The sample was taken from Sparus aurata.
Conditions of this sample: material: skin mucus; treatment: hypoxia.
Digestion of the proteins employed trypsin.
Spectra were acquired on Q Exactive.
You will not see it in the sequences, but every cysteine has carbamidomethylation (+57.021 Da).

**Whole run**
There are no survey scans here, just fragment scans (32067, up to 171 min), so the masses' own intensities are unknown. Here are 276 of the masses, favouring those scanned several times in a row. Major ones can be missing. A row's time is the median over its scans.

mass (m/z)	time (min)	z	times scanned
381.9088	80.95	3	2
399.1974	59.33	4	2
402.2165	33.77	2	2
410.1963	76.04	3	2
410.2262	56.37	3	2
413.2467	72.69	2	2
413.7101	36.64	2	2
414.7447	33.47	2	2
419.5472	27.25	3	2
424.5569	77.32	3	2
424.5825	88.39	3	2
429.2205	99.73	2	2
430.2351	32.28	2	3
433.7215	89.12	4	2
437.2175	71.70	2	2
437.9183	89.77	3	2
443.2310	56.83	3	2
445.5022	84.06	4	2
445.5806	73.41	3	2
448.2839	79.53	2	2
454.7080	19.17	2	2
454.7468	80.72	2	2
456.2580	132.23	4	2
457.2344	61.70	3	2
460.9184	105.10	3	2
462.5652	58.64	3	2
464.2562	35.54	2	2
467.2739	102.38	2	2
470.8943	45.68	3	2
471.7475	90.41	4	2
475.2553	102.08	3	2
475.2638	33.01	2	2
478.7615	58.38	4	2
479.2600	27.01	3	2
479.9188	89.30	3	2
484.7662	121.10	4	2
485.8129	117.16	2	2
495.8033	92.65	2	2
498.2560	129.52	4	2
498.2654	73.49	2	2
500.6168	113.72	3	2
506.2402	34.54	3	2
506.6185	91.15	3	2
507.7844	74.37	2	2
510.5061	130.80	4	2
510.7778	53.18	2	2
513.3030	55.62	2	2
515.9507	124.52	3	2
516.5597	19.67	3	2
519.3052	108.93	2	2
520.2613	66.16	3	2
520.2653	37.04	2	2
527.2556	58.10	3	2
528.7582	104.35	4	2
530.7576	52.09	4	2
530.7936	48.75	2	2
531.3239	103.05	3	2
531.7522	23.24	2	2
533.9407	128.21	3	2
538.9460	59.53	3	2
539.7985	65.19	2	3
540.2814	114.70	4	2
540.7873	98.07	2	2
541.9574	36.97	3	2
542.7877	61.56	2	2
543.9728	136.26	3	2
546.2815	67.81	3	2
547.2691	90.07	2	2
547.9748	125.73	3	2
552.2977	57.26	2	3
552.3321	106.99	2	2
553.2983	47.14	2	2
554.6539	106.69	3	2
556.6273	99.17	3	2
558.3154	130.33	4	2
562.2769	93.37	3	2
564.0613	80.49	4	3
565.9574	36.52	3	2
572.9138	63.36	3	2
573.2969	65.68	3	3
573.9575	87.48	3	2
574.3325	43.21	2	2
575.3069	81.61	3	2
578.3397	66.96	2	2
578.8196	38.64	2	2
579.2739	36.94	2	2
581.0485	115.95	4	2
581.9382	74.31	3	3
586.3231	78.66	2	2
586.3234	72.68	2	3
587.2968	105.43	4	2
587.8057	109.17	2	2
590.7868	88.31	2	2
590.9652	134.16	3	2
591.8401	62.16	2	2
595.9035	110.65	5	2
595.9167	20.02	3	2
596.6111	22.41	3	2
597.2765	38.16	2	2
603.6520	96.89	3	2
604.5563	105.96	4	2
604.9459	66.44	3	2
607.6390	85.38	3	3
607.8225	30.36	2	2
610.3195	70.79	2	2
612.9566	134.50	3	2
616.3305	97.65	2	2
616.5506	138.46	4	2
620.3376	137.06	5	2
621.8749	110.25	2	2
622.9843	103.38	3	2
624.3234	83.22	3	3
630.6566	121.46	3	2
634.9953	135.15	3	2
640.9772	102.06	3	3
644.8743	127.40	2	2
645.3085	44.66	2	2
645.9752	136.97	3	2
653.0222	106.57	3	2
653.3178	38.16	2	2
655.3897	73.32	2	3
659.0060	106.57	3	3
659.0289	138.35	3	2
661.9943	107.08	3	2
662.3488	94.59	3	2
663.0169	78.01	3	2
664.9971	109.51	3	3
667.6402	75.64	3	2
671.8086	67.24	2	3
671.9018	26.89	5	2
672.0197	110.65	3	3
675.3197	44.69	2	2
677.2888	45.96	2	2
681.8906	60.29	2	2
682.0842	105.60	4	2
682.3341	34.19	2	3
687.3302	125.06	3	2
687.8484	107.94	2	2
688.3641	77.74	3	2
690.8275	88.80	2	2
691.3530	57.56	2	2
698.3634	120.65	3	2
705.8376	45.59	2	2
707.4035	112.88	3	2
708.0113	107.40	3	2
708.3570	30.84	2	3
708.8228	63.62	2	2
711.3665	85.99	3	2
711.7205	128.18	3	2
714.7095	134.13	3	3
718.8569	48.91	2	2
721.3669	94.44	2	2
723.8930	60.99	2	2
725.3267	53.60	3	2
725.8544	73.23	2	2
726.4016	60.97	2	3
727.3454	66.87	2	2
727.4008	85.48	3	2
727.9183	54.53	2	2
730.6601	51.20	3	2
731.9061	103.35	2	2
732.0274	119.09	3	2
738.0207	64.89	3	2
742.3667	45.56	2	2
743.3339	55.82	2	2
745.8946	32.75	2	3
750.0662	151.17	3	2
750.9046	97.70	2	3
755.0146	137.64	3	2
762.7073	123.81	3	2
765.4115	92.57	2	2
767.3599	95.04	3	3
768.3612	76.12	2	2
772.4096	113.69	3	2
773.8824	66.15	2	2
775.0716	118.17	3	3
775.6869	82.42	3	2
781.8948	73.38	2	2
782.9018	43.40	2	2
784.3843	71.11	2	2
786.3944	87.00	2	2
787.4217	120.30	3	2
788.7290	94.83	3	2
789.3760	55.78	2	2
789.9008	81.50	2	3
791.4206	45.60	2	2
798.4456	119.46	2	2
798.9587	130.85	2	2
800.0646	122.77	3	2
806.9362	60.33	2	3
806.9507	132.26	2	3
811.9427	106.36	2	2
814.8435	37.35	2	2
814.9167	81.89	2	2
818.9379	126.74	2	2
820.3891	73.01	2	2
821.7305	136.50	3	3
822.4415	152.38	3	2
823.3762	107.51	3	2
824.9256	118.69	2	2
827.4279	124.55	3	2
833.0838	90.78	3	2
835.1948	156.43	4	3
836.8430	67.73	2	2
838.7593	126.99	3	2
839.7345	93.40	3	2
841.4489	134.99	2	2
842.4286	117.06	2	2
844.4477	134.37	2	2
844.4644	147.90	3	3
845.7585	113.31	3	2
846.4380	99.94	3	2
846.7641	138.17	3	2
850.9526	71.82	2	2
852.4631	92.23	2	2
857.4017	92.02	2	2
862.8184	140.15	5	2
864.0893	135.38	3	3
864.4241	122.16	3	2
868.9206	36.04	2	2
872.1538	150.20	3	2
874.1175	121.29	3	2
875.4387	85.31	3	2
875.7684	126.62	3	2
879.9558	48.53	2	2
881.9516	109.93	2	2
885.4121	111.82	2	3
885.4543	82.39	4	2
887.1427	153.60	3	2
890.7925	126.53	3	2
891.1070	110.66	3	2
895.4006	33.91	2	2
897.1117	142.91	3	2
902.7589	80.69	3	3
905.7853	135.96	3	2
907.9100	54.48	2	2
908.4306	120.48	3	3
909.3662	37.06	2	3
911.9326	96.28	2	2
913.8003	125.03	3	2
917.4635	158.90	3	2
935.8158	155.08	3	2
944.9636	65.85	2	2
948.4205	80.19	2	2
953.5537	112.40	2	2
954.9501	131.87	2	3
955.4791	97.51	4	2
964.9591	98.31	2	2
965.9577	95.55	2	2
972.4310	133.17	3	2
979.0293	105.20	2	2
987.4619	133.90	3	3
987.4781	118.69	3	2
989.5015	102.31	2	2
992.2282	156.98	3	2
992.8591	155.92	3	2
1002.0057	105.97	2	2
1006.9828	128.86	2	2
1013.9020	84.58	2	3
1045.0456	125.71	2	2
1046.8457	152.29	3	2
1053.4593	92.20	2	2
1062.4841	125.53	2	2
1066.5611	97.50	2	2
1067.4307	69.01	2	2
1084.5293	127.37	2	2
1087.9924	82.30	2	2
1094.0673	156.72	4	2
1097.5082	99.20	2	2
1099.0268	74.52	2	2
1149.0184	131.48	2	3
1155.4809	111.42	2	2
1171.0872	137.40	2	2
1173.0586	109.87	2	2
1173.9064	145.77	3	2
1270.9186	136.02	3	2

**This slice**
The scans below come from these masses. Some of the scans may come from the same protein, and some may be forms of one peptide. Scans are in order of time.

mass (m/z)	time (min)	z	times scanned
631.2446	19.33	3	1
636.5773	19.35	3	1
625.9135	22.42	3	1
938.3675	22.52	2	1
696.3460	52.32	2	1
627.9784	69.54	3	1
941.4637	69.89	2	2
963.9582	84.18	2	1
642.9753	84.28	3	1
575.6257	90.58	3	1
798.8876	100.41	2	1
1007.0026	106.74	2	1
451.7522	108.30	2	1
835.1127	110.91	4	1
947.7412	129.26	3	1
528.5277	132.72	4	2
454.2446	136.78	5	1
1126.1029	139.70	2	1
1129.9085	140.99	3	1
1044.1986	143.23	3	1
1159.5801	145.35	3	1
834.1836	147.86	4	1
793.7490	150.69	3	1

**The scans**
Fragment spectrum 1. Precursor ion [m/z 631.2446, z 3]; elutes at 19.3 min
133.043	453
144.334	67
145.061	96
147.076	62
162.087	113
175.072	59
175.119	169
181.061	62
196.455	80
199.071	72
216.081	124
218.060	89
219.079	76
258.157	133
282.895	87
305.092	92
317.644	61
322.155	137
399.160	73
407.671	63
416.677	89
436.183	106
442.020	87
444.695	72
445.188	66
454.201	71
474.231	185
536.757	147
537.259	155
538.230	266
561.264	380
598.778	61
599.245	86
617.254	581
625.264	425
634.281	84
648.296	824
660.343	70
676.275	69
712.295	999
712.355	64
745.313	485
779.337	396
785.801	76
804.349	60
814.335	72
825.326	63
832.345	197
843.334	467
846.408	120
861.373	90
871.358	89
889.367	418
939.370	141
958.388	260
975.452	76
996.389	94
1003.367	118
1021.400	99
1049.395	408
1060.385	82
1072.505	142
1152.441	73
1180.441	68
Peak labels:
175.12	y1
322.16	y2
538.23	y4
625.26	y5
712.30	y6
843.33	y7
1003.37	y8
1060.39	y9
617.25	b5
745.31	b6
832.35	b7
416.68	b7 2+
889.37	b8
445.19	b8 2+
1049.40	b9
1180.44	b10
474.23	y4-CH4SO
561.26	y5-CH4SO
648.30	y6-CH4SO
779.34	y7-CH4SO
825.33	y7-H2O
939.37	y8-CH4SO
996.39	y9-CH4SO
599.25	b5-H2O
814.34	b7-H2O
407.67	b7-H2O 2+
871.36	b8-H2O
436.18	b8-H2O 2+
258.16	a2
804.35	a7
861.37	a8
1021.40	a9
1152.44	a10
145.06	int. SG
147.08	int. SS-CO
175.07	int. SS
218.06	int. GC
219.08	int. MS
305.09	int. SGC
133.04	imm. C(cam)
Sequences that fit: {"ERDTDQSGCMSSSEM[Oxidation]R": "near certain"}
Source protein: Calpain-2 catalytic subunit (LOC115597147, A0A671YMV5)

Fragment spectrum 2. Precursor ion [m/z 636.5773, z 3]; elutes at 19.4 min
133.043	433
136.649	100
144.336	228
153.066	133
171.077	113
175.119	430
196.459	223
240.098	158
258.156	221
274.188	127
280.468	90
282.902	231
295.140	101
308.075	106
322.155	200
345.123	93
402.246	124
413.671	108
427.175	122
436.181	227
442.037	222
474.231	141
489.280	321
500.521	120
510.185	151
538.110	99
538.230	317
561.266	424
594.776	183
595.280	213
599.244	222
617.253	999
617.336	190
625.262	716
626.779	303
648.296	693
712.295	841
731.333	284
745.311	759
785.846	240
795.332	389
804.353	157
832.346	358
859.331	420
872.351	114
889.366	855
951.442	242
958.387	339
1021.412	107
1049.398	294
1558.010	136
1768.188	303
Against scan 1, the neutral mass is about 16.00 Da heavier. Shared peaks include scan 1's b7, b8, b9, y1, y2, y4, y5 and y6. Moved by the same mass: scan 1's y7 to 859.33.
Peak labels:
175.12	y1
322.16	y2
538.23	y4
625.26	y5
712.30	y6
859.33	y7
510.19	y8 2+
617.25	b5
745.31	b6
832.35	b7
889.37	b8
1049.40	b9
153.07	y2-NH3 2+
474.23	y4-CH4SO
561.27	y5-CH4SO
648.30	y6-CH4SO
795.33	y7-CH4SO
599.24	b5-H2O
436.18	b8-H2O 2+
258.16	a2
804.35	a7
308.08	int. CM[Oxidation]
133.04	imm. C(cam)
Sequences that fit: {"ERDTDQSGCM[Oxidation]SSSEM[Oxidation]R": "near certain"}
Source protein: Calpain-2 catalytic subunit (LOC115597147, A0A671YMV5)

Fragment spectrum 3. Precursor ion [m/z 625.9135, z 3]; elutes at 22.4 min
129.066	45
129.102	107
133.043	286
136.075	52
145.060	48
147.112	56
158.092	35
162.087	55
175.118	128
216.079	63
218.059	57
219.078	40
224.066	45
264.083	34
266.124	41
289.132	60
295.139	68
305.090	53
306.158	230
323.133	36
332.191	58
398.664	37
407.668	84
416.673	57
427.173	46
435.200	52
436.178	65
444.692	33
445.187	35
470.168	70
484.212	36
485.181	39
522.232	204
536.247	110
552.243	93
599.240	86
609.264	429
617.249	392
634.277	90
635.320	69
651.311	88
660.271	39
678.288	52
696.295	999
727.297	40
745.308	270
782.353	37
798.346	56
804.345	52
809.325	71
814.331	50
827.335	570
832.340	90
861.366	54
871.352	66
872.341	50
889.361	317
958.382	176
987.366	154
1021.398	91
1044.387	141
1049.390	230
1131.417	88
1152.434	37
Against scan 1, the neutral mass is about 15.99 Da lighter. Recurring here: that scan's b5, b6, b7, b7 2+, b8, b8 2+, b9 and y1. Moved by the same mass: scan 1's y2 to 306.16, y4 to 522.23, y5 to 609.26, y6 to 696.30, y7 to 827.34.
Peak labels:
175.12	y1
306.16	y2
435.20	y3
522.23	y4
609.26	y5
696.30	y6
827.34	y7
987.37	y8
1044.39	y9
1131.42	y10
617.25	b5
745.31	b6
832.34	b7
416.67	b7 2+
889.36	b8
445.19	b8 2+
1049.39	b9
158.09	y1-NH3
289.13	y2-NH3
678.29	y6-H2O
809.33	y7-H2O
485.18	y8-H2O 2+
484.21	b4-H2O
599.24	b5-H2O
727.30	b6-H2O
814.33	b7-H2O
407.67	b7-H2O 2+
871.35	b8-H2O
872.34	b8-NH3
436.18	b8-H2O 2+
804.35	a7
861.37	a8
1021.40	a9
145.06	int. SG
218.06	int. GC
219.08	int. MS
305.09	int. SGC
133.04	imm. C(cam)
Sequences that fit: {"ERDTDQSGCMSSSEMR": "near certain"}
Source protein: Calpain-2 catalytic subunit (LOC115597147, A0A671YMV5)

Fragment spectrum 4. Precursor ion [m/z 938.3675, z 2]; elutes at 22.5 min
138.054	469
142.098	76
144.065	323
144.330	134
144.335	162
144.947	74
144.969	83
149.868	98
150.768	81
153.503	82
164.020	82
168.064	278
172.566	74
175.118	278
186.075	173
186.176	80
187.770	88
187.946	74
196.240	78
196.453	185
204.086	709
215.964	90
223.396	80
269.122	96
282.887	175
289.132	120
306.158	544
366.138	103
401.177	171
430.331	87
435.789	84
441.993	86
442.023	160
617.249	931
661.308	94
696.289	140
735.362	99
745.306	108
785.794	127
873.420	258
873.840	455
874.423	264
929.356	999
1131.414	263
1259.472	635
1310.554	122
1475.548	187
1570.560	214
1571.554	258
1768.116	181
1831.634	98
Same neutral mass as scan 3, in a different charge state and at about the same time. Shared peaks include that scan's b5, b6, y1, y2, y6 and y10.
Peak labels:
175.12	y1
306.16	y2
696.29	y6
1131.41	y10
1259.47	y11
1475.55	y13
873.84	y15 2+
401.18	b3
617.25	b5
745.31	b6
1570.56	b14
289.13	y2-NH3
269.12	b2-NH3
929.36	precursor-H2O 2+
1571.55	b14 13C
Sequences that fit: {"ERDTDQSGCMSSSEMR": "very likely"}
Source protein: Calpain-2 catalytic subunit (LOC115597147, A0A671YMV5)

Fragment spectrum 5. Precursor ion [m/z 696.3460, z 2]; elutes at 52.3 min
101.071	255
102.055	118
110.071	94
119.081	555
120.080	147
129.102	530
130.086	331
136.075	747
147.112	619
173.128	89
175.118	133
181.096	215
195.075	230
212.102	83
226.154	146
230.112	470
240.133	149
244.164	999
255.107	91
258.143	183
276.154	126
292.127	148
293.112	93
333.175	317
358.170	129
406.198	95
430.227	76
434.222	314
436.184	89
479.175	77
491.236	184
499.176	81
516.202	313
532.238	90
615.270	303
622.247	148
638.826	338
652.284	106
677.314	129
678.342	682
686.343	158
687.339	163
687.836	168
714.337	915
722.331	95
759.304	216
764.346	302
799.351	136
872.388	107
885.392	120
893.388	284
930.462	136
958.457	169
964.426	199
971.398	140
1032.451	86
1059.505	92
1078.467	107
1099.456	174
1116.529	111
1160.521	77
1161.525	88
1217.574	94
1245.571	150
Peak labels:
147.11	y1
276.15	y2
333.18	y3
434.22	y4
678.34	y6
638.83	y11 2+
516.20	b4
615.27	b5
714.34	b6
406.20	b7 2+
958.46	b8
1059.51	b9
1116.53	b10
1245.57	b11
129.10	y1-H2O
130.09	y1-NH3
258.14	y2-H2O
430.23	y8-NH3 2+
255.11	b2-NH3
499.18	b4-NH3
686.34	a6
930.46	a8
1217.57	a11
687.34	precursor-H2O 2+
532.24	int. PFTGE
102.06	imm. E
120.08	imm. F
687.84	precursor-H2O 2+ 13C
Sequences that fit: {"DREDVVPFTGEK": "near certain"}
Source protein: Tropomodulin 2 (TMOD3, A0A671XXZ7)
Apparently also in the isolation window: LSNNAESWGMQR (2+, m/z 696.82): y1 175.12, y4 491.24, y5 677.31, y6 764.35, y7 893.39, y8 964.43, y9 1078.47

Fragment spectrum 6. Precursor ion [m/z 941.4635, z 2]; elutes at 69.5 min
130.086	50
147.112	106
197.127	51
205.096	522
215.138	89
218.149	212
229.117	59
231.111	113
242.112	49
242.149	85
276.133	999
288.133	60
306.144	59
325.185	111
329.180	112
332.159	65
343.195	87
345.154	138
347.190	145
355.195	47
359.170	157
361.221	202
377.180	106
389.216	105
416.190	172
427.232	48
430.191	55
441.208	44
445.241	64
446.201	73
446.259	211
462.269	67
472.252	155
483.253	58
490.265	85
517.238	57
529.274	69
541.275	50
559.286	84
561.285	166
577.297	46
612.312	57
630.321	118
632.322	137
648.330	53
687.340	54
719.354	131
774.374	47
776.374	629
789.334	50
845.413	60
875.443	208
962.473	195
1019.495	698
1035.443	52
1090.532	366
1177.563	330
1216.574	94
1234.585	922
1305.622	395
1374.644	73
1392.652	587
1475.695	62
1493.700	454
Peak labels:
147.11	y1
218.15	y2
347.19	y3
446.26	y4
561.29	y5
632.32	y6
719.35	y7
776.37	y8
875.44	y9
962.47	y10
1019.50	y11
1090.53	y12
1177.56	y13
1234.59	y14
1305.62	y15
1392.65	y16
1493.70	y17
205.10	b2
276.13	b3
389.22	b4
490.27	b5
577.30	b6
648.33	b7
130.09	y1-NH3
329.18	y3-H2O
1216.57	y14-H2O
1374.64	y16-H2O
1475.70	y17-H2O
472.25	b5-H2O
559.29	b6-H2O
630.32	b7-H2O
687.34	b8-H2O
774.37	b9-H2O
845.41	b10-H2O
361.22	a4
462.27	a5
197.13	int. LT-H2O
215.14	int. LT
229.12	int. VE
242.15	int. GAL
343.20	int. GALT
Sequences that fit: {"FGALTSAGSAGSVGSADVEAK": "near certain"}
Source protein: SAP domain containing ribonucleoprotein (sarnp, A0A671UZD7)

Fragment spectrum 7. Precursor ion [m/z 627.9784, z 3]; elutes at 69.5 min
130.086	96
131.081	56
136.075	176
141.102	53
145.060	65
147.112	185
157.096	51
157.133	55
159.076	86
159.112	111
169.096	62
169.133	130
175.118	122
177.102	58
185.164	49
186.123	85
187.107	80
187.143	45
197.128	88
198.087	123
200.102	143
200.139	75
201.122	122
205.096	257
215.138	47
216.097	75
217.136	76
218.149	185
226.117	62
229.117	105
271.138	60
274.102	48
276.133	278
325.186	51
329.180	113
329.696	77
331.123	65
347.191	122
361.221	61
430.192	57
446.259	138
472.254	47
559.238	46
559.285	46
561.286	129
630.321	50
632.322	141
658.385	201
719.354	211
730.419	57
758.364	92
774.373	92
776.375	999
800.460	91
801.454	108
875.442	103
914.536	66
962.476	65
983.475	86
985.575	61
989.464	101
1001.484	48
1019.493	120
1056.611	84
The same neutral mass as scan 6, at another charge and at about the same time. The peaks in common include that scan's y4, y5, y6, y7, y8, y9, y10 and y11.
Peak labels:
147.11	y1
218.15	y2
347.19	y3
446.26	y4
561.29	y5
632.32	y6
719.35	y7
776.38	y8
875.44	y9
962.48	y10
1019.49	y11
205.10	b2
276.13	b3
130.09	y1-NH3
200.14	y2-H2O
201.12	y2-NH3
329.18	y3-H2O
758.36	y8-H2O
1001.48	y11-H2O
472.25	b5-H2O
559.29	b6-H2O
630.32	b7-H2O
774.37	b9-H2O
989.46	b12-H2O
177.10	a2
131.08	int. SA-CO
145.06	int. GS
157.10	int. VG
159.08	int. SA
159.11	int. SV-CO
169.10	int. SV-H2O
187.11	int. SV
187.14	int. LT-CO
197.13	int. LT-H2O
198.09	int. SAG-H2O
215.14	int. LT
216.10	int. SAG
229.12	int. VE
274.10	int. SAD
331.12	int. GSAD
Sequences that fit: {"FGALTSAGSAGSVGSADVEAK": "near certain"}
Source protein: SAP domain containing ribonucleoprotein (sarnp, A0A671UZD7)

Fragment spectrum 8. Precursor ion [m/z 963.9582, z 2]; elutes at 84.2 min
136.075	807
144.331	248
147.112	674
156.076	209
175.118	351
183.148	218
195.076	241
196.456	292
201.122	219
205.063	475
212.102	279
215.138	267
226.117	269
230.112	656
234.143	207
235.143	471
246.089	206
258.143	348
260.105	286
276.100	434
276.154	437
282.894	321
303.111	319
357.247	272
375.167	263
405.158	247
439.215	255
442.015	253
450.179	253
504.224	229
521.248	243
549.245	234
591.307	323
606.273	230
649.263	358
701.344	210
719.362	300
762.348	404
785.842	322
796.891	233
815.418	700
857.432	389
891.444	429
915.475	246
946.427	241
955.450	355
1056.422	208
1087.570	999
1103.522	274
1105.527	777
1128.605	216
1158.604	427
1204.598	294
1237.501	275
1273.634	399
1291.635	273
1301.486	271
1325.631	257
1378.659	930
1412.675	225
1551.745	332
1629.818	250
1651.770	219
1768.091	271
Peak labels:
147.11	y1
276.15	y2
649.26	y5
762.35	y6
1105.53	y9
1204.60	y10
1291.64	y11
1378.66	y12
450.18	b4
549.25	b5
258.14	y2-H2O
521.25	a5
303.11	int. GMN
Sequences that fit: {"FGMNVSSVSQKIEEDEK": "near certain"}
Source protein: SAP domain containing ribonucleoprotein (sarnp, A0A671UZD7)

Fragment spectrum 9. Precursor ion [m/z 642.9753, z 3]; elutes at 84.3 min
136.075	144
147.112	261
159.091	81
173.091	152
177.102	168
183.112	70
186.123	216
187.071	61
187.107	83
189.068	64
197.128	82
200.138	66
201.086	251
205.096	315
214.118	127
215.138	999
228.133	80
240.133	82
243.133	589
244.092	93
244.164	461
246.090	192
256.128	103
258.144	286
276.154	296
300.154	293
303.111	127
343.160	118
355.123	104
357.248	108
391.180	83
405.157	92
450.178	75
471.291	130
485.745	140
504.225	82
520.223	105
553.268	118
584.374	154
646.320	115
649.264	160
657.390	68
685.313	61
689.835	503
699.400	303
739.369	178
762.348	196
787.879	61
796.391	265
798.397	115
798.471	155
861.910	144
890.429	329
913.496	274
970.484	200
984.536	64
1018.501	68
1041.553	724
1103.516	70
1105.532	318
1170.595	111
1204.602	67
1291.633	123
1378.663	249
Same neutral mass as scan 8, at another charge and at about the same time. Recurring here: that scan's y1, y2, y5, y6, y9, y10, y11 and y12.
Peak labels:
147.11	y1
276.15	y2
391.18	y3
520.22	y4
649.26	y5
762.35	y6
1018.50	y8
1105.53	y9
553.27	y9 2+
1204.60	y10
1291.63	y11
646.32	y11 2+
1378.66	y12
689.84	y12 2+
739.37	y13 2+
796.39	y14 2+
861.91	y15 2+
890.43	y16 2+
205.10	b2
450.18	b4
258.14	y2-H2O
787.88	y14-NH3 2+
177.10	a2
303.11	int. GMN
Sequences that fit: {"FGMNVSSVSQKIEEDEK": "near certain"}
Source protein: SAP domain containing ribonucleoprotein (sarnp, A0A671UZD7)
Apparently also in the isolation window: LEGADVDINLPK (2+, m/z 642.35): b2 243.13, y2 244.16, b3 300.15, y3 357.25, y4 471.29, y5 584.37, y6 699.40, y7 798.47, y8 913.50, y9 984.54, y10 1041.55, y11 1170.60

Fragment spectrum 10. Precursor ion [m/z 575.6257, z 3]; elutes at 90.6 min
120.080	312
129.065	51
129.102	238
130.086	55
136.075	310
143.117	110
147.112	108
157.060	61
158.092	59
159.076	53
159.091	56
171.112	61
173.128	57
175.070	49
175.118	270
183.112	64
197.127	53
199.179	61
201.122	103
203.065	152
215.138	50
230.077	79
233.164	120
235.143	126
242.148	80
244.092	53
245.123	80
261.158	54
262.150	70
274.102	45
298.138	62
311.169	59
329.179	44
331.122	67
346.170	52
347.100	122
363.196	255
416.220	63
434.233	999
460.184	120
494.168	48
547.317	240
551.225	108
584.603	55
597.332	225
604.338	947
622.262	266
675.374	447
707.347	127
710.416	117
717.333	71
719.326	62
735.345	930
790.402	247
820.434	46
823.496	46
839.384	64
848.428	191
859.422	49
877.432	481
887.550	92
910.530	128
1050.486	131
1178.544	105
Peak labels:
175.12	y1
262.15	y2
363.20	y3
434.23	y4
547.32	y5
604.34	y6
675.37	y7
790.40	y8
877.43	y9
551.23	b4
622.26	b5
735.35	b6
848.43	b7
1050.49	b9
1178.54	b11
158.09	y1-NH3
245.12	y2-NH3
346.17	y3-NH3
416.22	y4-H2O
859.42	y9-H2O
717.33	b6-H2O
707.35	a6
820.43	a7
129.07	int. AG
143.12	int. GI-CO
171.11	int. GI
173.13	int. IS-CO
175.07	int. SD-CO
183.11	int. IS-H2O
201.12	int. IS
203.07	int. SD
242.15	int. AGI
244.09	int. DAG
274.10	int. SDA
331.12	int. SDAG
347.10	int. CDA
460.18	int. CDAL
494.17	int. FCDA
120.08	imm. F
Sequences that fit: {"KFCDALISDAGIATSR": "near certain"}
Source protein: PYD and CARD domain containing (LOC115567534, A0A671Y652)

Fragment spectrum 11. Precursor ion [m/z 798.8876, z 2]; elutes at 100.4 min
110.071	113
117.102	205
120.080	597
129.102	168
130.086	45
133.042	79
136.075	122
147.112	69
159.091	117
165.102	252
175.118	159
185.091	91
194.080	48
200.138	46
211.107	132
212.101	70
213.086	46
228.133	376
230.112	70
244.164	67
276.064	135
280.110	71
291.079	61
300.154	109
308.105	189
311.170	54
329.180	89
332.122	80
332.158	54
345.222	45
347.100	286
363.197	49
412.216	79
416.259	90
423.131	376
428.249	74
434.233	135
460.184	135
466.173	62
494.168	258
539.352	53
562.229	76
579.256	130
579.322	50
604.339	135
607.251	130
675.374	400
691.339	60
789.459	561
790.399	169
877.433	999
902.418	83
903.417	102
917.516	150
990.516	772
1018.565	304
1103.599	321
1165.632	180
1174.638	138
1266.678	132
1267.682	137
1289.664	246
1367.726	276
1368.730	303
Against scan 10, the neutral mass is about 128.09 Da lighter. The peaks in common include scan 10's y1, y3, y4, y6, y7, y8 and y9. Moved by the same mass: that scan's b4 to 423.13 (b3 here), b5 to 494.17 (b4 here), b6 to 607.25 (b5 here).
Peak labels:
175.12	y1
363.20	y3
434.23	y4
604.34	y6
675.37	y7
790.40	y8
877.43	y9
990.52	y10
1103.60	y11
1174.64	y12
1289.66	y13
308.11	b2
423.13	b3
494.17	b4
607.25	b5
280.11	a2
466.17	a4
579.26	a5
276.06	int. CD
300.15	int. DAL
347.10	int. CDA
460.18	int. CDAL
120.08	imm. F
133.04	imm. C(cam)
Sequences that fit: {"FCDALISDAGIATSR": "near certain"}
Source protein: PYD and CARD domain containing (LOC115567534, A0A671Y652)
Apparently also in the isolation window: VQTTFTQPLYAGLR (2+, m/z 797.93): b2 228.13, b3 329.18, y3 345.22, y4 416.26, y5 579.32, y7 789.46, y8 917.52, y9 1018.57, y10 1165.63, y11 1266.68, y12 1367.73

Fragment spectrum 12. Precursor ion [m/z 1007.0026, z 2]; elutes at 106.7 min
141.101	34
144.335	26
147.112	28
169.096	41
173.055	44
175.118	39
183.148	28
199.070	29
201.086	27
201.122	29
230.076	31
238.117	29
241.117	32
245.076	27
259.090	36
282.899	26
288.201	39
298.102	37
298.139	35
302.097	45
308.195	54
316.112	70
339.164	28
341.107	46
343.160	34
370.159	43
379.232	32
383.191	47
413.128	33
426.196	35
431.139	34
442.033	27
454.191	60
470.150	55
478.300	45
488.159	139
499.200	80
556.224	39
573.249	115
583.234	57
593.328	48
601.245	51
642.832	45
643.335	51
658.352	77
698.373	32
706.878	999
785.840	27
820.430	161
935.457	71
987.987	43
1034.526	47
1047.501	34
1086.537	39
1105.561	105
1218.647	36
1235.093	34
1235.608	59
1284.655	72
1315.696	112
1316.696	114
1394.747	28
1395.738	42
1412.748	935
Peak labels:
147.11	y1
820.43	y7
935.46	y8
1034.53	y9
1105.56	y10
1218.65	y11
1315.70	y12
658.35	y12 2+
1412.75	y13
706.88	y13 2+
173.06	b2
302.10	b3
431.14	b4
488.16	b5
601.25	b6
1394.75	y13-H2O
413.13	b4-H2O
470.15	b5-H2O
583.23	b6-H2O
573.25	a6
245.08	int. DE
259.09	int. EE
298.10	int. EEG-H2O
308.20	int. IPP
316.11	int. EEG
379.23	int. PPIA
478.30	int. PPIAV
593.33	int. PPIAVD
1316.70	y12 13C
Sequences that fit: {"GDEEGIPPIAVDMSGLREK": "near certain"}
Source protein: Lymphocyte cytosolic protein 1 (L-plastin) (LCP1, A0A671TQQ4)

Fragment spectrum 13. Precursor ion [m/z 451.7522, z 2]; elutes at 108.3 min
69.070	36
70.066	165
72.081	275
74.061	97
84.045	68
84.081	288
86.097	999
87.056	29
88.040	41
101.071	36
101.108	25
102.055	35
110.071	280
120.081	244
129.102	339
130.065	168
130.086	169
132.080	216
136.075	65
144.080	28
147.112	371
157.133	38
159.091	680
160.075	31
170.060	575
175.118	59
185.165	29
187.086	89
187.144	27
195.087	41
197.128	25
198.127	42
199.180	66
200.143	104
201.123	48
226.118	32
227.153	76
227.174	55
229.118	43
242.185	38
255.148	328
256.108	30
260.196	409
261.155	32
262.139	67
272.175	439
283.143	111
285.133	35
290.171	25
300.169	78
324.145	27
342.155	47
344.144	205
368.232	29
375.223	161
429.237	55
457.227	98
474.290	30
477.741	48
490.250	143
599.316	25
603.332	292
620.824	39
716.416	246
Peak labels:
147.11	y1
260.20	y2
375.22	y3
490.25	y4
603.33	y5
716.42	y6
300.17	b2
129.10	y1-H2O
130.09	y1-NH3
242.19	y2-H2O
272.18	a2
199.18	int. LI-CO
201.12	int. ID-CO
227.17	int. LI
229.12	int. ID
344.14	int. IDD
457.23	int. LIDD
84.08	imm. K-NH3
86.10	imm. L/I
88.04	imm. D
101.11	imm. K
159.09	imm. W
Sequences that fit: {"WLIDDLK": "near certain"}
Source protein: PYD and CARD domain containing (LOC115567534, A0A671Y652)

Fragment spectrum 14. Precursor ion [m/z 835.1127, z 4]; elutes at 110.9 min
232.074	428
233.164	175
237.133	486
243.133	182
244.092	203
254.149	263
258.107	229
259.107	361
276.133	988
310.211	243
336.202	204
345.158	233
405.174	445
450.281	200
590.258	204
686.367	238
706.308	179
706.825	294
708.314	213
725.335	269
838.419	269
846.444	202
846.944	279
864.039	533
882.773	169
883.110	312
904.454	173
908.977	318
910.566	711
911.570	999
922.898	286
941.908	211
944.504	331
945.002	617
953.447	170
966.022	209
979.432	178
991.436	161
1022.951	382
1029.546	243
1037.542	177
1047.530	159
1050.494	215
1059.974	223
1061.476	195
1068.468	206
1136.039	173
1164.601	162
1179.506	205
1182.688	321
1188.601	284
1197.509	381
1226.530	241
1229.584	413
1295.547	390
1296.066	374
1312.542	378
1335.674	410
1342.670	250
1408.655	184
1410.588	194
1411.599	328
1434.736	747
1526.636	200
Peak labels:
450.28	y3
725.34	y5
838.42	y6
953.45	y7
1068.47	y8
1197.51	y9
1312.54	y10
1411.60	y11
706.31	y11 2+
1526.64	y12
941.91	y15 2+
991.44	y16 2+
1059.97	y17 2+
1295.55	y21 2+
864.04	y21 3+
1410.59	y23 2+
276.13	b2
405.17	b3
708.31	y5-NH3
1179.51	y9-H2O
590.26	y9-H2O 2+
259.11	b2-NH3
Sequences that fit: {"FQEIDDPVDCHVEQVDVDEDDICDRFK": "near certain"}
Source protein: Calpain-2 catalytic subunit (LOC115597147, A0A671YMV5)

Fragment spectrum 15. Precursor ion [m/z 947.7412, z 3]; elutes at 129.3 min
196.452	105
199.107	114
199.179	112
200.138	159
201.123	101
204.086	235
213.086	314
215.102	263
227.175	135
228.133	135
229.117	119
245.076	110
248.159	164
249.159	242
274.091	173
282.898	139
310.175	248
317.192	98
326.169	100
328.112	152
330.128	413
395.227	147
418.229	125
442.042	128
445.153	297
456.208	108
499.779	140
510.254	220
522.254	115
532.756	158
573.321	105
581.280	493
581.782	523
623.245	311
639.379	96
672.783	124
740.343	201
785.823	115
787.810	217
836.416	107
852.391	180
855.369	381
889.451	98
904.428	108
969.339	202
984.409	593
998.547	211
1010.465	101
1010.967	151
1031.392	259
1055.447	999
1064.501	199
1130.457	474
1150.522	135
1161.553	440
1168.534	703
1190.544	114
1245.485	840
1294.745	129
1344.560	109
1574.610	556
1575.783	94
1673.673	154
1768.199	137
Peak labels:
248.16	y2
395.23	y3
510.25	y4
740.34	y6
855.37	y7
984.41	y8
1055.45	y9
1168.53	y10
1031.39	b8
1130.46	b9
1245.49	b10
623.25	b10 2+
1344.56	b11
672.78	b11 2+
1574.61	b13
787.81	b13 2+
1673.67	b14
1150.52	y10-H2O
249.16	a2
215.10	int. DV
245.08	int. ED
330.13	int. DDV
445.15	int. DDVD
Sequences that fit: {"YLEEHEDDVDVDDVLAEDTEDFTK": "near certain"}
Source protein: SAP domain containing ribonucleoprotein (sarnp, A0A671UZD7)

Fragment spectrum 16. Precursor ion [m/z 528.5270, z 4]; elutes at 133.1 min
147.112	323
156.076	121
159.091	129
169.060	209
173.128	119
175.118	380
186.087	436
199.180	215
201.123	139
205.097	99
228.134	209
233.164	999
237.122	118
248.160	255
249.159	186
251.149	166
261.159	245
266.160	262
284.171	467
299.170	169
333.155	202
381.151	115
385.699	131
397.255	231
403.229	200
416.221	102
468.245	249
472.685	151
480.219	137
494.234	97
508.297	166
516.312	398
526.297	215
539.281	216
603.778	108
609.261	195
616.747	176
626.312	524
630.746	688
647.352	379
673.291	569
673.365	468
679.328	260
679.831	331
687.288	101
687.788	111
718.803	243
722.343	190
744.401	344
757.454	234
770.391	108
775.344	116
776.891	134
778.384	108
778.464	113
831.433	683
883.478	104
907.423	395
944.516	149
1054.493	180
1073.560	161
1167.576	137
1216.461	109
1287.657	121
Peak labels:
147.11	y1
284.17	y2
397.26	y3
526.30	y4
673.37	y5
744.40	y6
831.43	y7
416.22	y7 2+
944.52	y8
1073.56	y9
1287.66	y11
776.89	y14 2+
261.16	b2
1167.58	b11
266.16	y2-H2O
233.16	a2
299.17	int. GQL
333.16	int. FGQ
381.15	int. AGHD
Sequences that fit: {"LFGQLAGHDVEISAFELHK": "near certain"}
Source protein: Calpain-2 catalytic subunit (LOC115597147, A0A671YMV5)

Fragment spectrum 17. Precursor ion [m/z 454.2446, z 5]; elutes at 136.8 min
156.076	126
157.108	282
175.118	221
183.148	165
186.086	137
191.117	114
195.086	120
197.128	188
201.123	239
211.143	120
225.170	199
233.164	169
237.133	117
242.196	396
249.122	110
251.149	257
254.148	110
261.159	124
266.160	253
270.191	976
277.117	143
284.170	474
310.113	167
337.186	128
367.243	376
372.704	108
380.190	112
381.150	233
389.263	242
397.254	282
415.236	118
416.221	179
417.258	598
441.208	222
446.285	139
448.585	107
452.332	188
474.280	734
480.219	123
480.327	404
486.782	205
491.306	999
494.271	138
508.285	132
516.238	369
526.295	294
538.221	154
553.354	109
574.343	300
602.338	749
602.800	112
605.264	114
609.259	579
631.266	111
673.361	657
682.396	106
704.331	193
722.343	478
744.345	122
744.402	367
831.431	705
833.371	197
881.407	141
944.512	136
Against scan 16, this peptide measures about 156.11 Da heavier. Recurring here: scan 16's y2, y3, y4, y5, y6, y7, y7 2+ and y8. Shifted by that mass: that scan's b2 to 417.26 (b3 here).
Peak labels:
284.17	y2
397.25	y3
526.30	y4
673.36	y5
337.19	y5 2+
744.40	y6
372.70	y6 2+
831.43	y7
416.22	y7 2+
944.51	y8
270.19	b2
417.26	b3
474.28	b4
602.34	b5
266.16	y2-H2O
508.29	y4-H2O
242.20	a2
389.26	a3
446.29	a4
574.34	a5
186.09	int. GQ
195.09	int. GH
201.12	int. IS
233.16	int. LF-CO
249.12	int. FE-CO
251.15	int. LH
261.16	int. LF
277.12	int. FE
310.11	int. GHD
380.19	int. ELH
381.15	int. AGHD
Sequences that fit: {"RLFGQLAGHDVEISAFELHK": "near certain"}
Source protein: Calpain-2 catalytic subunit (LOC115597147, A0A671YMV5)

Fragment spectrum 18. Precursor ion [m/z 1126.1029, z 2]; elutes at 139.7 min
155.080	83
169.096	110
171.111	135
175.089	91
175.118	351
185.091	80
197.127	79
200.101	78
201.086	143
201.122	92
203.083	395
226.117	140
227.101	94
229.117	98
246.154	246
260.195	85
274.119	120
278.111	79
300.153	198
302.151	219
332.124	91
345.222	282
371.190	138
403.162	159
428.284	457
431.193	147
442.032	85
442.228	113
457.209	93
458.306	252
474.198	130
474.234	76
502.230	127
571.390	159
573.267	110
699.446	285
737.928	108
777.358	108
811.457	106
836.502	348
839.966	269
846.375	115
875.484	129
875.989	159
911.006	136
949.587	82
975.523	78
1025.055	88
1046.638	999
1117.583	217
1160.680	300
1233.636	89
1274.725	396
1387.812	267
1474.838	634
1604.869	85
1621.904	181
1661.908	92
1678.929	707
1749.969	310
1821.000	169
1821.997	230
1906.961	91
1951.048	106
Peak labels:
175.12	y1
246.15	y2
345.22	y3
458.31	y4
571.39	y5
699.45	y6
836.50	y7
949.59	y8
1046.64	y9
1160.68	y10
1274.73	y11
1387.81	y12
1474.84	y13
737.93	y13 2+
1621.90	y14
811.46	y14 2+
1678.93	y15
839.97	y15 2+
1749.97	y16
875.48	y16 2+
1821.00	y17
911.01	y17 2+
975.52	y18 2+
1025.06	y19 2+
203.08	b2
302.15	b3
431.19	b4
502.23	b5
573.27	b6
777.36	b8
1906.96	b18
1604.87	y14-NH3
1661.91	y15-NH3
846.38	b9-H2O
175.09	a2
474.23	a5
1117.58	precursor-NH3 2+
171.11	int. AV
200.10	int. AAG
201.09	int. EA
201.12	int. SL
229.12	int. VE
300.15	int. AVE
371.19	int. AVEA
875.99	y16 2+ 13C
1822.00	y17 13C
Sequences that fit: {"MAVEAAGFSLNNPLHQIIVAR": "near certain"}
Source protein: Calpain-2 catalytic subunit (LOC115597147, A0A671YMV5)

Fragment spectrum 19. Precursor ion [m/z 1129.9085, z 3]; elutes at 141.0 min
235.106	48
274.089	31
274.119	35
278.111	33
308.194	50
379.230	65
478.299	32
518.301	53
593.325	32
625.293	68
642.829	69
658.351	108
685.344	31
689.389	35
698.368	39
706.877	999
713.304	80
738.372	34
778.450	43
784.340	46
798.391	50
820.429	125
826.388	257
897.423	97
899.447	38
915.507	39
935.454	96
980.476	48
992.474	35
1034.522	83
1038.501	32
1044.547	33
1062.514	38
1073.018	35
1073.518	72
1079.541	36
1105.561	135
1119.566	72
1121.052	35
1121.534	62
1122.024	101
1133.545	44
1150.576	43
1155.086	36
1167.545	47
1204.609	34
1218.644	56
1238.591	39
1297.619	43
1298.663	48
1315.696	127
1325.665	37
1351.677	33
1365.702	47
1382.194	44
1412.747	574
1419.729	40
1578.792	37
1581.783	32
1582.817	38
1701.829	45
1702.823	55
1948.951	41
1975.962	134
Compared with scan 12, this peptide measures about 1374.71 Da heavier. Recurring here: that scan's y8, y9, y10, y11, y12, y12 2+, y13 and y13 2+. Moved by the same mass: scan 12's b6 to 1975.96 (b18 here).
Peak labels:
689.39	y6
820.43	y7
935.45	y8
1034.52	y9
1105.56	y10
1218.64	y11
1315.70	y12
658.35	y12 2+
1412.75	y13
706.88	y13 2+
1119.57	y21 2+
1155.09	y22 2+
1204.61	y23 2+
1325.67	y25 2+
235.11	b2
625.29	b5
738.37	b6
980.48	b8
1079.54	b9
1150.58	b10
1975.96	b18
1298.66	y12-NH3
698.37	y13-NH3 2+
1062.51	b9-NH3
1133.55	b10-NH3
278.11	int. YN
308.19	int. IPP
379.23	int. PPIA
478.30	int. PPIAV
593.33	int. PPIAVD
Sequences that fit: {"AYYNLLNQVAPKGDEEGIPPIAVDMSGLREK": "very likely"}
Source protein: Lymphocyte cytosolic protein 1 (L-plastin) (LCP1, A0A671TQQ4)

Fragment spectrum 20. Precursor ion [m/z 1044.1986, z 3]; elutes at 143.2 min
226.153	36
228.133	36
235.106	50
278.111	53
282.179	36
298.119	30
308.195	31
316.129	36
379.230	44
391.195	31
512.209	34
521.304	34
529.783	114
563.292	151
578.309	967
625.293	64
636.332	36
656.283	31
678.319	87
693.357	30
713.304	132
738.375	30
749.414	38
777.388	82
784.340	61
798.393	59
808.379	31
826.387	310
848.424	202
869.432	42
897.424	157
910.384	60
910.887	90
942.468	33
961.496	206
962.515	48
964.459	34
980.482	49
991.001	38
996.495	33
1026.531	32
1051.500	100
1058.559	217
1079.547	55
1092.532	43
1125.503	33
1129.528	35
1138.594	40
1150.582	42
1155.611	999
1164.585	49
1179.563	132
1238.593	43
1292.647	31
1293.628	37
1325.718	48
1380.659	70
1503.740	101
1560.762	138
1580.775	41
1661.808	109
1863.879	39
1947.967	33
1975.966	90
Relative to scan 19, this peptide measures about 257.13 Da lighter. The peaks in common include scan 19's b2, b5, b6, b8, b9, b10 and b18. Shifted by that mass: scan 19's y7 to 563.29 (y5 here), y8 to 678.32 (y6 here), y9 to 777.39 (y7 here), y10 to 848.42 (y8 here), y12 to 1058.56 (y10 here).
Peak labels:
563.29	y5
678.32	y6
777.39	y7
848.42	y8
1058.56	y10
529.78	y10 2+
1155.61	y11
578.31	y11 2+
1325.72	y13
942.47	y18 2+
991.00	y19 2+
235.11	b2
512.21	b4
625.29	b5
738.38	b6
980.48	b8
1079.55	b9
1150.58	b10
1975.97	b18
1138.59	y11-NH3
1947.97	a18
226.15	int. PK
228.13	int. NL
278.11	int. YN
282.18	int. PIA
308.20	int. IPP
379.23	int. PPIA
391.20	int. YNL
656.28	int. PKGDEE
Sequences that fit: {"AYYNLLNQVAPKGDEEGIPPIAVDMSGLR": "near certain"}
Source protein: Lymphocyte cytosolic protein 1 (L-plastin) (LCP1, A0A671TQQ4)

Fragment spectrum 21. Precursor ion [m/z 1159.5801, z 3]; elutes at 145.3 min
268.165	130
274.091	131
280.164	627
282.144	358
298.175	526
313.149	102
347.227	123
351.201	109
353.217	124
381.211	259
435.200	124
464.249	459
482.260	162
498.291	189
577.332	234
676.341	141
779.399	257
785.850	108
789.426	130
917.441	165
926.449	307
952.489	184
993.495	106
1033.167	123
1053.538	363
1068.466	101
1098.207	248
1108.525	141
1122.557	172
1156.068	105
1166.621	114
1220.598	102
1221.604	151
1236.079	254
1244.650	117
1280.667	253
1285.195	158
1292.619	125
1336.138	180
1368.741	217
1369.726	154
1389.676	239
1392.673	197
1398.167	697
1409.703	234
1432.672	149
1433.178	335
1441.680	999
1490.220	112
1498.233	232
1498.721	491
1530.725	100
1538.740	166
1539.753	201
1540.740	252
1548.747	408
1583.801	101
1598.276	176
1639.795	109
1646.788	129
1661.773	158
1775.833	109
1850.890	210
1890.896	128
Peak labels:
347.23	y3
779.40	y7
993.50	y9
1108.53	y10
1221.60	y11
1583.80	y14
1156.07	y20 2+
1220.60	y21 2+
1398.17	y24 2+
1441.68	y25 2+
1498.23	y26 2+
1548.75	y27 2+
1598.28	y28 2+
1646.79	y29 2+
1098.21	y29 3+
282.14	b3
381.21	b4
482.26	b5
1432.67	y25-H2O 2+
1433.18	y25-NH3 2+
1539.75	y27-H2O 2+
464.25	b5-H2O
577.33	b6-H2O
353.22	a4
268.17	int. APV
280.16	int. PVT-H2O
298.18	int. PVT
498.29	int. PVTIS
Sequences that fit: {"[Acetyl]-AAPVTISPEEEEELREAFSKIDVDNNGFISK": "very likely"}
Source protein: Lymphocyte cytosolic protein 1 (L-plastin) (LCP1, A0A671TQQ4)

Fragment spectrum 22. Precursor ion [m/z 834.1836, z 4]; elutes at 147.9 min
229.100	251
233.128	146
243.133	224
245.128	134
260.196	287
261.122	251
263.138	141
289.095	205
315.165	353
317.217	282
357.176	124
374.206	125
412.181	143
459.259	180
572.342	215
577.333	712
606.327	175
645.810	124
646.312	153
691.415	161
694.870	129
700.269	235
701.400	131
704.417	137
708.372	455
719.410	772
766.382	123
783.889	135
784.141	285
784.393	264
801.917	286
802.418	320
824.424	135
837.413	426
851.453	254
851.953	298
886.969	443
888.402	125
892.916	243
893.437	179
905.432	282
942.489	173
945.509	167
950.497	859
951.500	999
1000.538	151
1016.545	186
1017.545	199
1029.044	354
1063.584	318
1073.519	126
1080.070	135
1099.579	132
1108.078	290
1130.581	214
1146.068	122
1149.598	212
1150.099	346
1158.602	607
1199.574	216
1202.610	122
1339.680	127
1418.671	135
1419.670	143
Peak labels:
260.20	y2
704.42	y6
694.87	y12 2+
801.92	y14 2+
851.45	y15 2+
886.97	y16 2+
1000.54	y18 2+
1029.04	y19 2+
1108.08	y21 2+
1158.60	y22 2+
315.17	b3
905.43	b8
802.42	y7-NH3
942.49	y17-NH3 2+
1149.60	y22-H2O 2+
888.40	b8-NH3
357.18	int. NLE
851.95	y15 2+ 13C
1150.10	y22-H2O 2+ 13C
Sequences that fit: {"SLNLESNFITGTGVQAVVDALRDNDTLTEIK": "very likely"}
Source protein: Tropomodulin 2 (TMOD3, A0A671XXZ7)

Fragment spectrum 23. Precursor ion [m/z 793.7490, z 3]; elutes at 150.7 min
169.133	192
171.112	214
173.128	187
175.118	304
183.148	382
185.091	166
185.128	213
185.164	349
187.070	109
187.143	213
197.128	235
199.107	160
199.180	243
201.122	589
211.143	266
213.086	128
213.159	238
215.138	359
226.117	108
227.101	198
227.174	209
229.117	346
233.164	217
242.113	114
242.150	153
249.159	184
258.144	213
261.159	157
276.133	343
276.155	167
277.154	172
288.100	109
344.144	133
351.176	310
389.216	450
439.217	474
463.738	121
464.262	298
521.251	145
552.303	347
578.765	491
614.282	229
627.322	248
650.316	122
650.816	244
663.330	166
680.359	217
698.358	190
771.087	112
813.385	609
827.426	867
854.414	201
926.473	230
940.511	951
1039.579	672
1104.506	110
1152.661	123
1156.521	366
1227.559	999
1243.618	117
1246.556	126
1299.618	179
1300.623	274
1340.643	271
Peak labels:
276.16	y2
439.22	y3
552.30	y4
680.36	y5
827.43	y6
940.51	y7
1039.58	y8
1152.66	y9
351.18	b3
464.26	b4
627.32	b5
698.36	b6
813.39	b7
926.47	b8
463.74	b8 2+
521.25	b9 2+
1156.52	b10
578.77	b10 2+
1227.56	b11
614.28	b11 2+
1340.64	b12
258.14	y2-H2O
663.33	y5-NH3
185.13	int. AL
185.16	int. LV-CO
187.07	int. AD
201.12	int. DI-CO
213.16	int. LV
229.12	int. DI
233.16	int. IF-CO
242.15	int. QL
249.16	int. LY-CO
261.16	int. IF
276.13	int. FQ
277.15	int. LY
344.14	int. DID
389.22	int. IFQ
Sequences that fit: {"VNHLYADIDDALVIFQLYEK": "near certain"}
Source protein: Lymphocyte cytosolic protein 1 (L-plastin) (LCP1, A0A671TQQ4)

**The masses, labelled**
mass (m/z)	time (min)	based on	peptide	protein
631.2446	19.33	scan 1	ERDTDQSGCMSSSEM[Oxidation]R	Calpain-2 catalytic subunit (A0A671YMV5)
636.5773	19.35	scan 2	ERDTDQSGCM[Oxidation]SSSEM[Oxidation]R	Calpain-2 catalytic subunit (A0A671YMV5)
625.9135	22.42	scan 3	ERDTDQSGCMSSSEMR	Calpain-2 catalytic subunit (A0A671YMV5)
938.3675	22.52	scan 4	ERDTDQSGCMSSSEMR	Calpain-2 catalytic subunit (A0A671YMV5)
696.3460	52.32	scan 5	DREDVVPFTGEK	TMOD3
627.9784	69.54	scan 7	FGALTSAGSAGSVGSADVEAK	sarnp
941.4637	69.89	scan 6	FGALTSAGSAGSVGSADVEAK	sarnp
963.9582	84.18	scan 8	FGMNVSSVSQKIEEDEK	sarnp
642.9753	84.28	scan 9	FGMNVSSVSQKIEEDEK	sarnp
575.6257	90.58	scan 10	KFCDALISDAGIATSR	PYD and CARD domain containing (A0A671Y652)
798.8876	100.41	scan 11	FCDALISDAGIATSR	PYD and CARD domain containing (A0A671Y652)
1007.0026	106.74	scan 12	GDEEGIPPIAVDMSGLREK	LCP1
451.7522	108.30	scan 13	WLIDDLK	PYD and CARD domain containing (A0A671Y652)
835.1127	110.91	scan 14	FQEIDDPVDCHVEQVDVDEDDICDRFK	Calpain-2 catalytic subunit (A0A671YMV5)
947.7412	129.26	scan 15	YLEEHEDDVDVDDVLAEDTEDFTK	sarnp
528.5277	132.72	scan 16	LFGQLAGHDVEISAFELHK	Calpain-2 catalytic subunit (A0A671YMV5)
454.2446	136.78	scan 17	RLFGQLAGHDVEISAFELHK	Calpain-2 catalytic subunit (A0A671YMV5)
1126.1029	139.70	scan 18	MAVEAAGFSLNNPLHQIIVAR	Calpain-2 catalytic subunit (A0A671YMV5)
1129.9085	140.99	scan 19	AYYNLLNQVAPKGDEEGIPPIAVDMSGLREK	LCP1
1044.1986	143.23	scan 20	AYYNLLNQVAPKGDEEGIPPIAVDMSGLR	LCP1
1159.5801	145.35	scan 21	[Acetyl]-AAPVTISPEEEEELREAFSKIDVDNNGFISK	LCP1
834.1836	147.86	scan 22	SLNLESNFITGTGVQAVVDALRDNDTLTEIK	TMOD3
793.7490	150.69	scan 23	VNHLYADIDDALVIFQLYEK	LCP1

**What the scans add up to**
- Scans 1, 2, 3, 4, 14, 16, 17 and 18: 5 peptides of Calpain-2 catalytic subunit (LOC115597147, A0A671YMV5). These scans cover residues 509-555 and 613-649 of its 700 residues.
- Scans 5 and 22: 2 peptides of Tropomodulin 2 (TMOD3, A0A671XXZ7). These scans cover residues 82-93 and 254-284 of its 439 residues.
- Scans 6, 7, 8, 9 and 15: 3 peptides of SAP domain containing ribonucleoprotein (sarnp, A0A671UZD7). These scans cover residues 46-69, 165-181 and 189-209 of its 220 residues.
- Scans 10, 11 and 13: 3 peptides of PYD and CARD domain containing (LOC115567534, A0A671Y652). These scans cover residues 24-39 and 188-194 of its 197 residues.
- Scans 12, 19, 20, 21 and 23: 5 peptides of Lymphocyte cytosolic protein 1 (L-plastin) (LCP1, A0A671TQQ4). These scans cover residues 2-32, 292-322 and 407-426 of its 508 residues.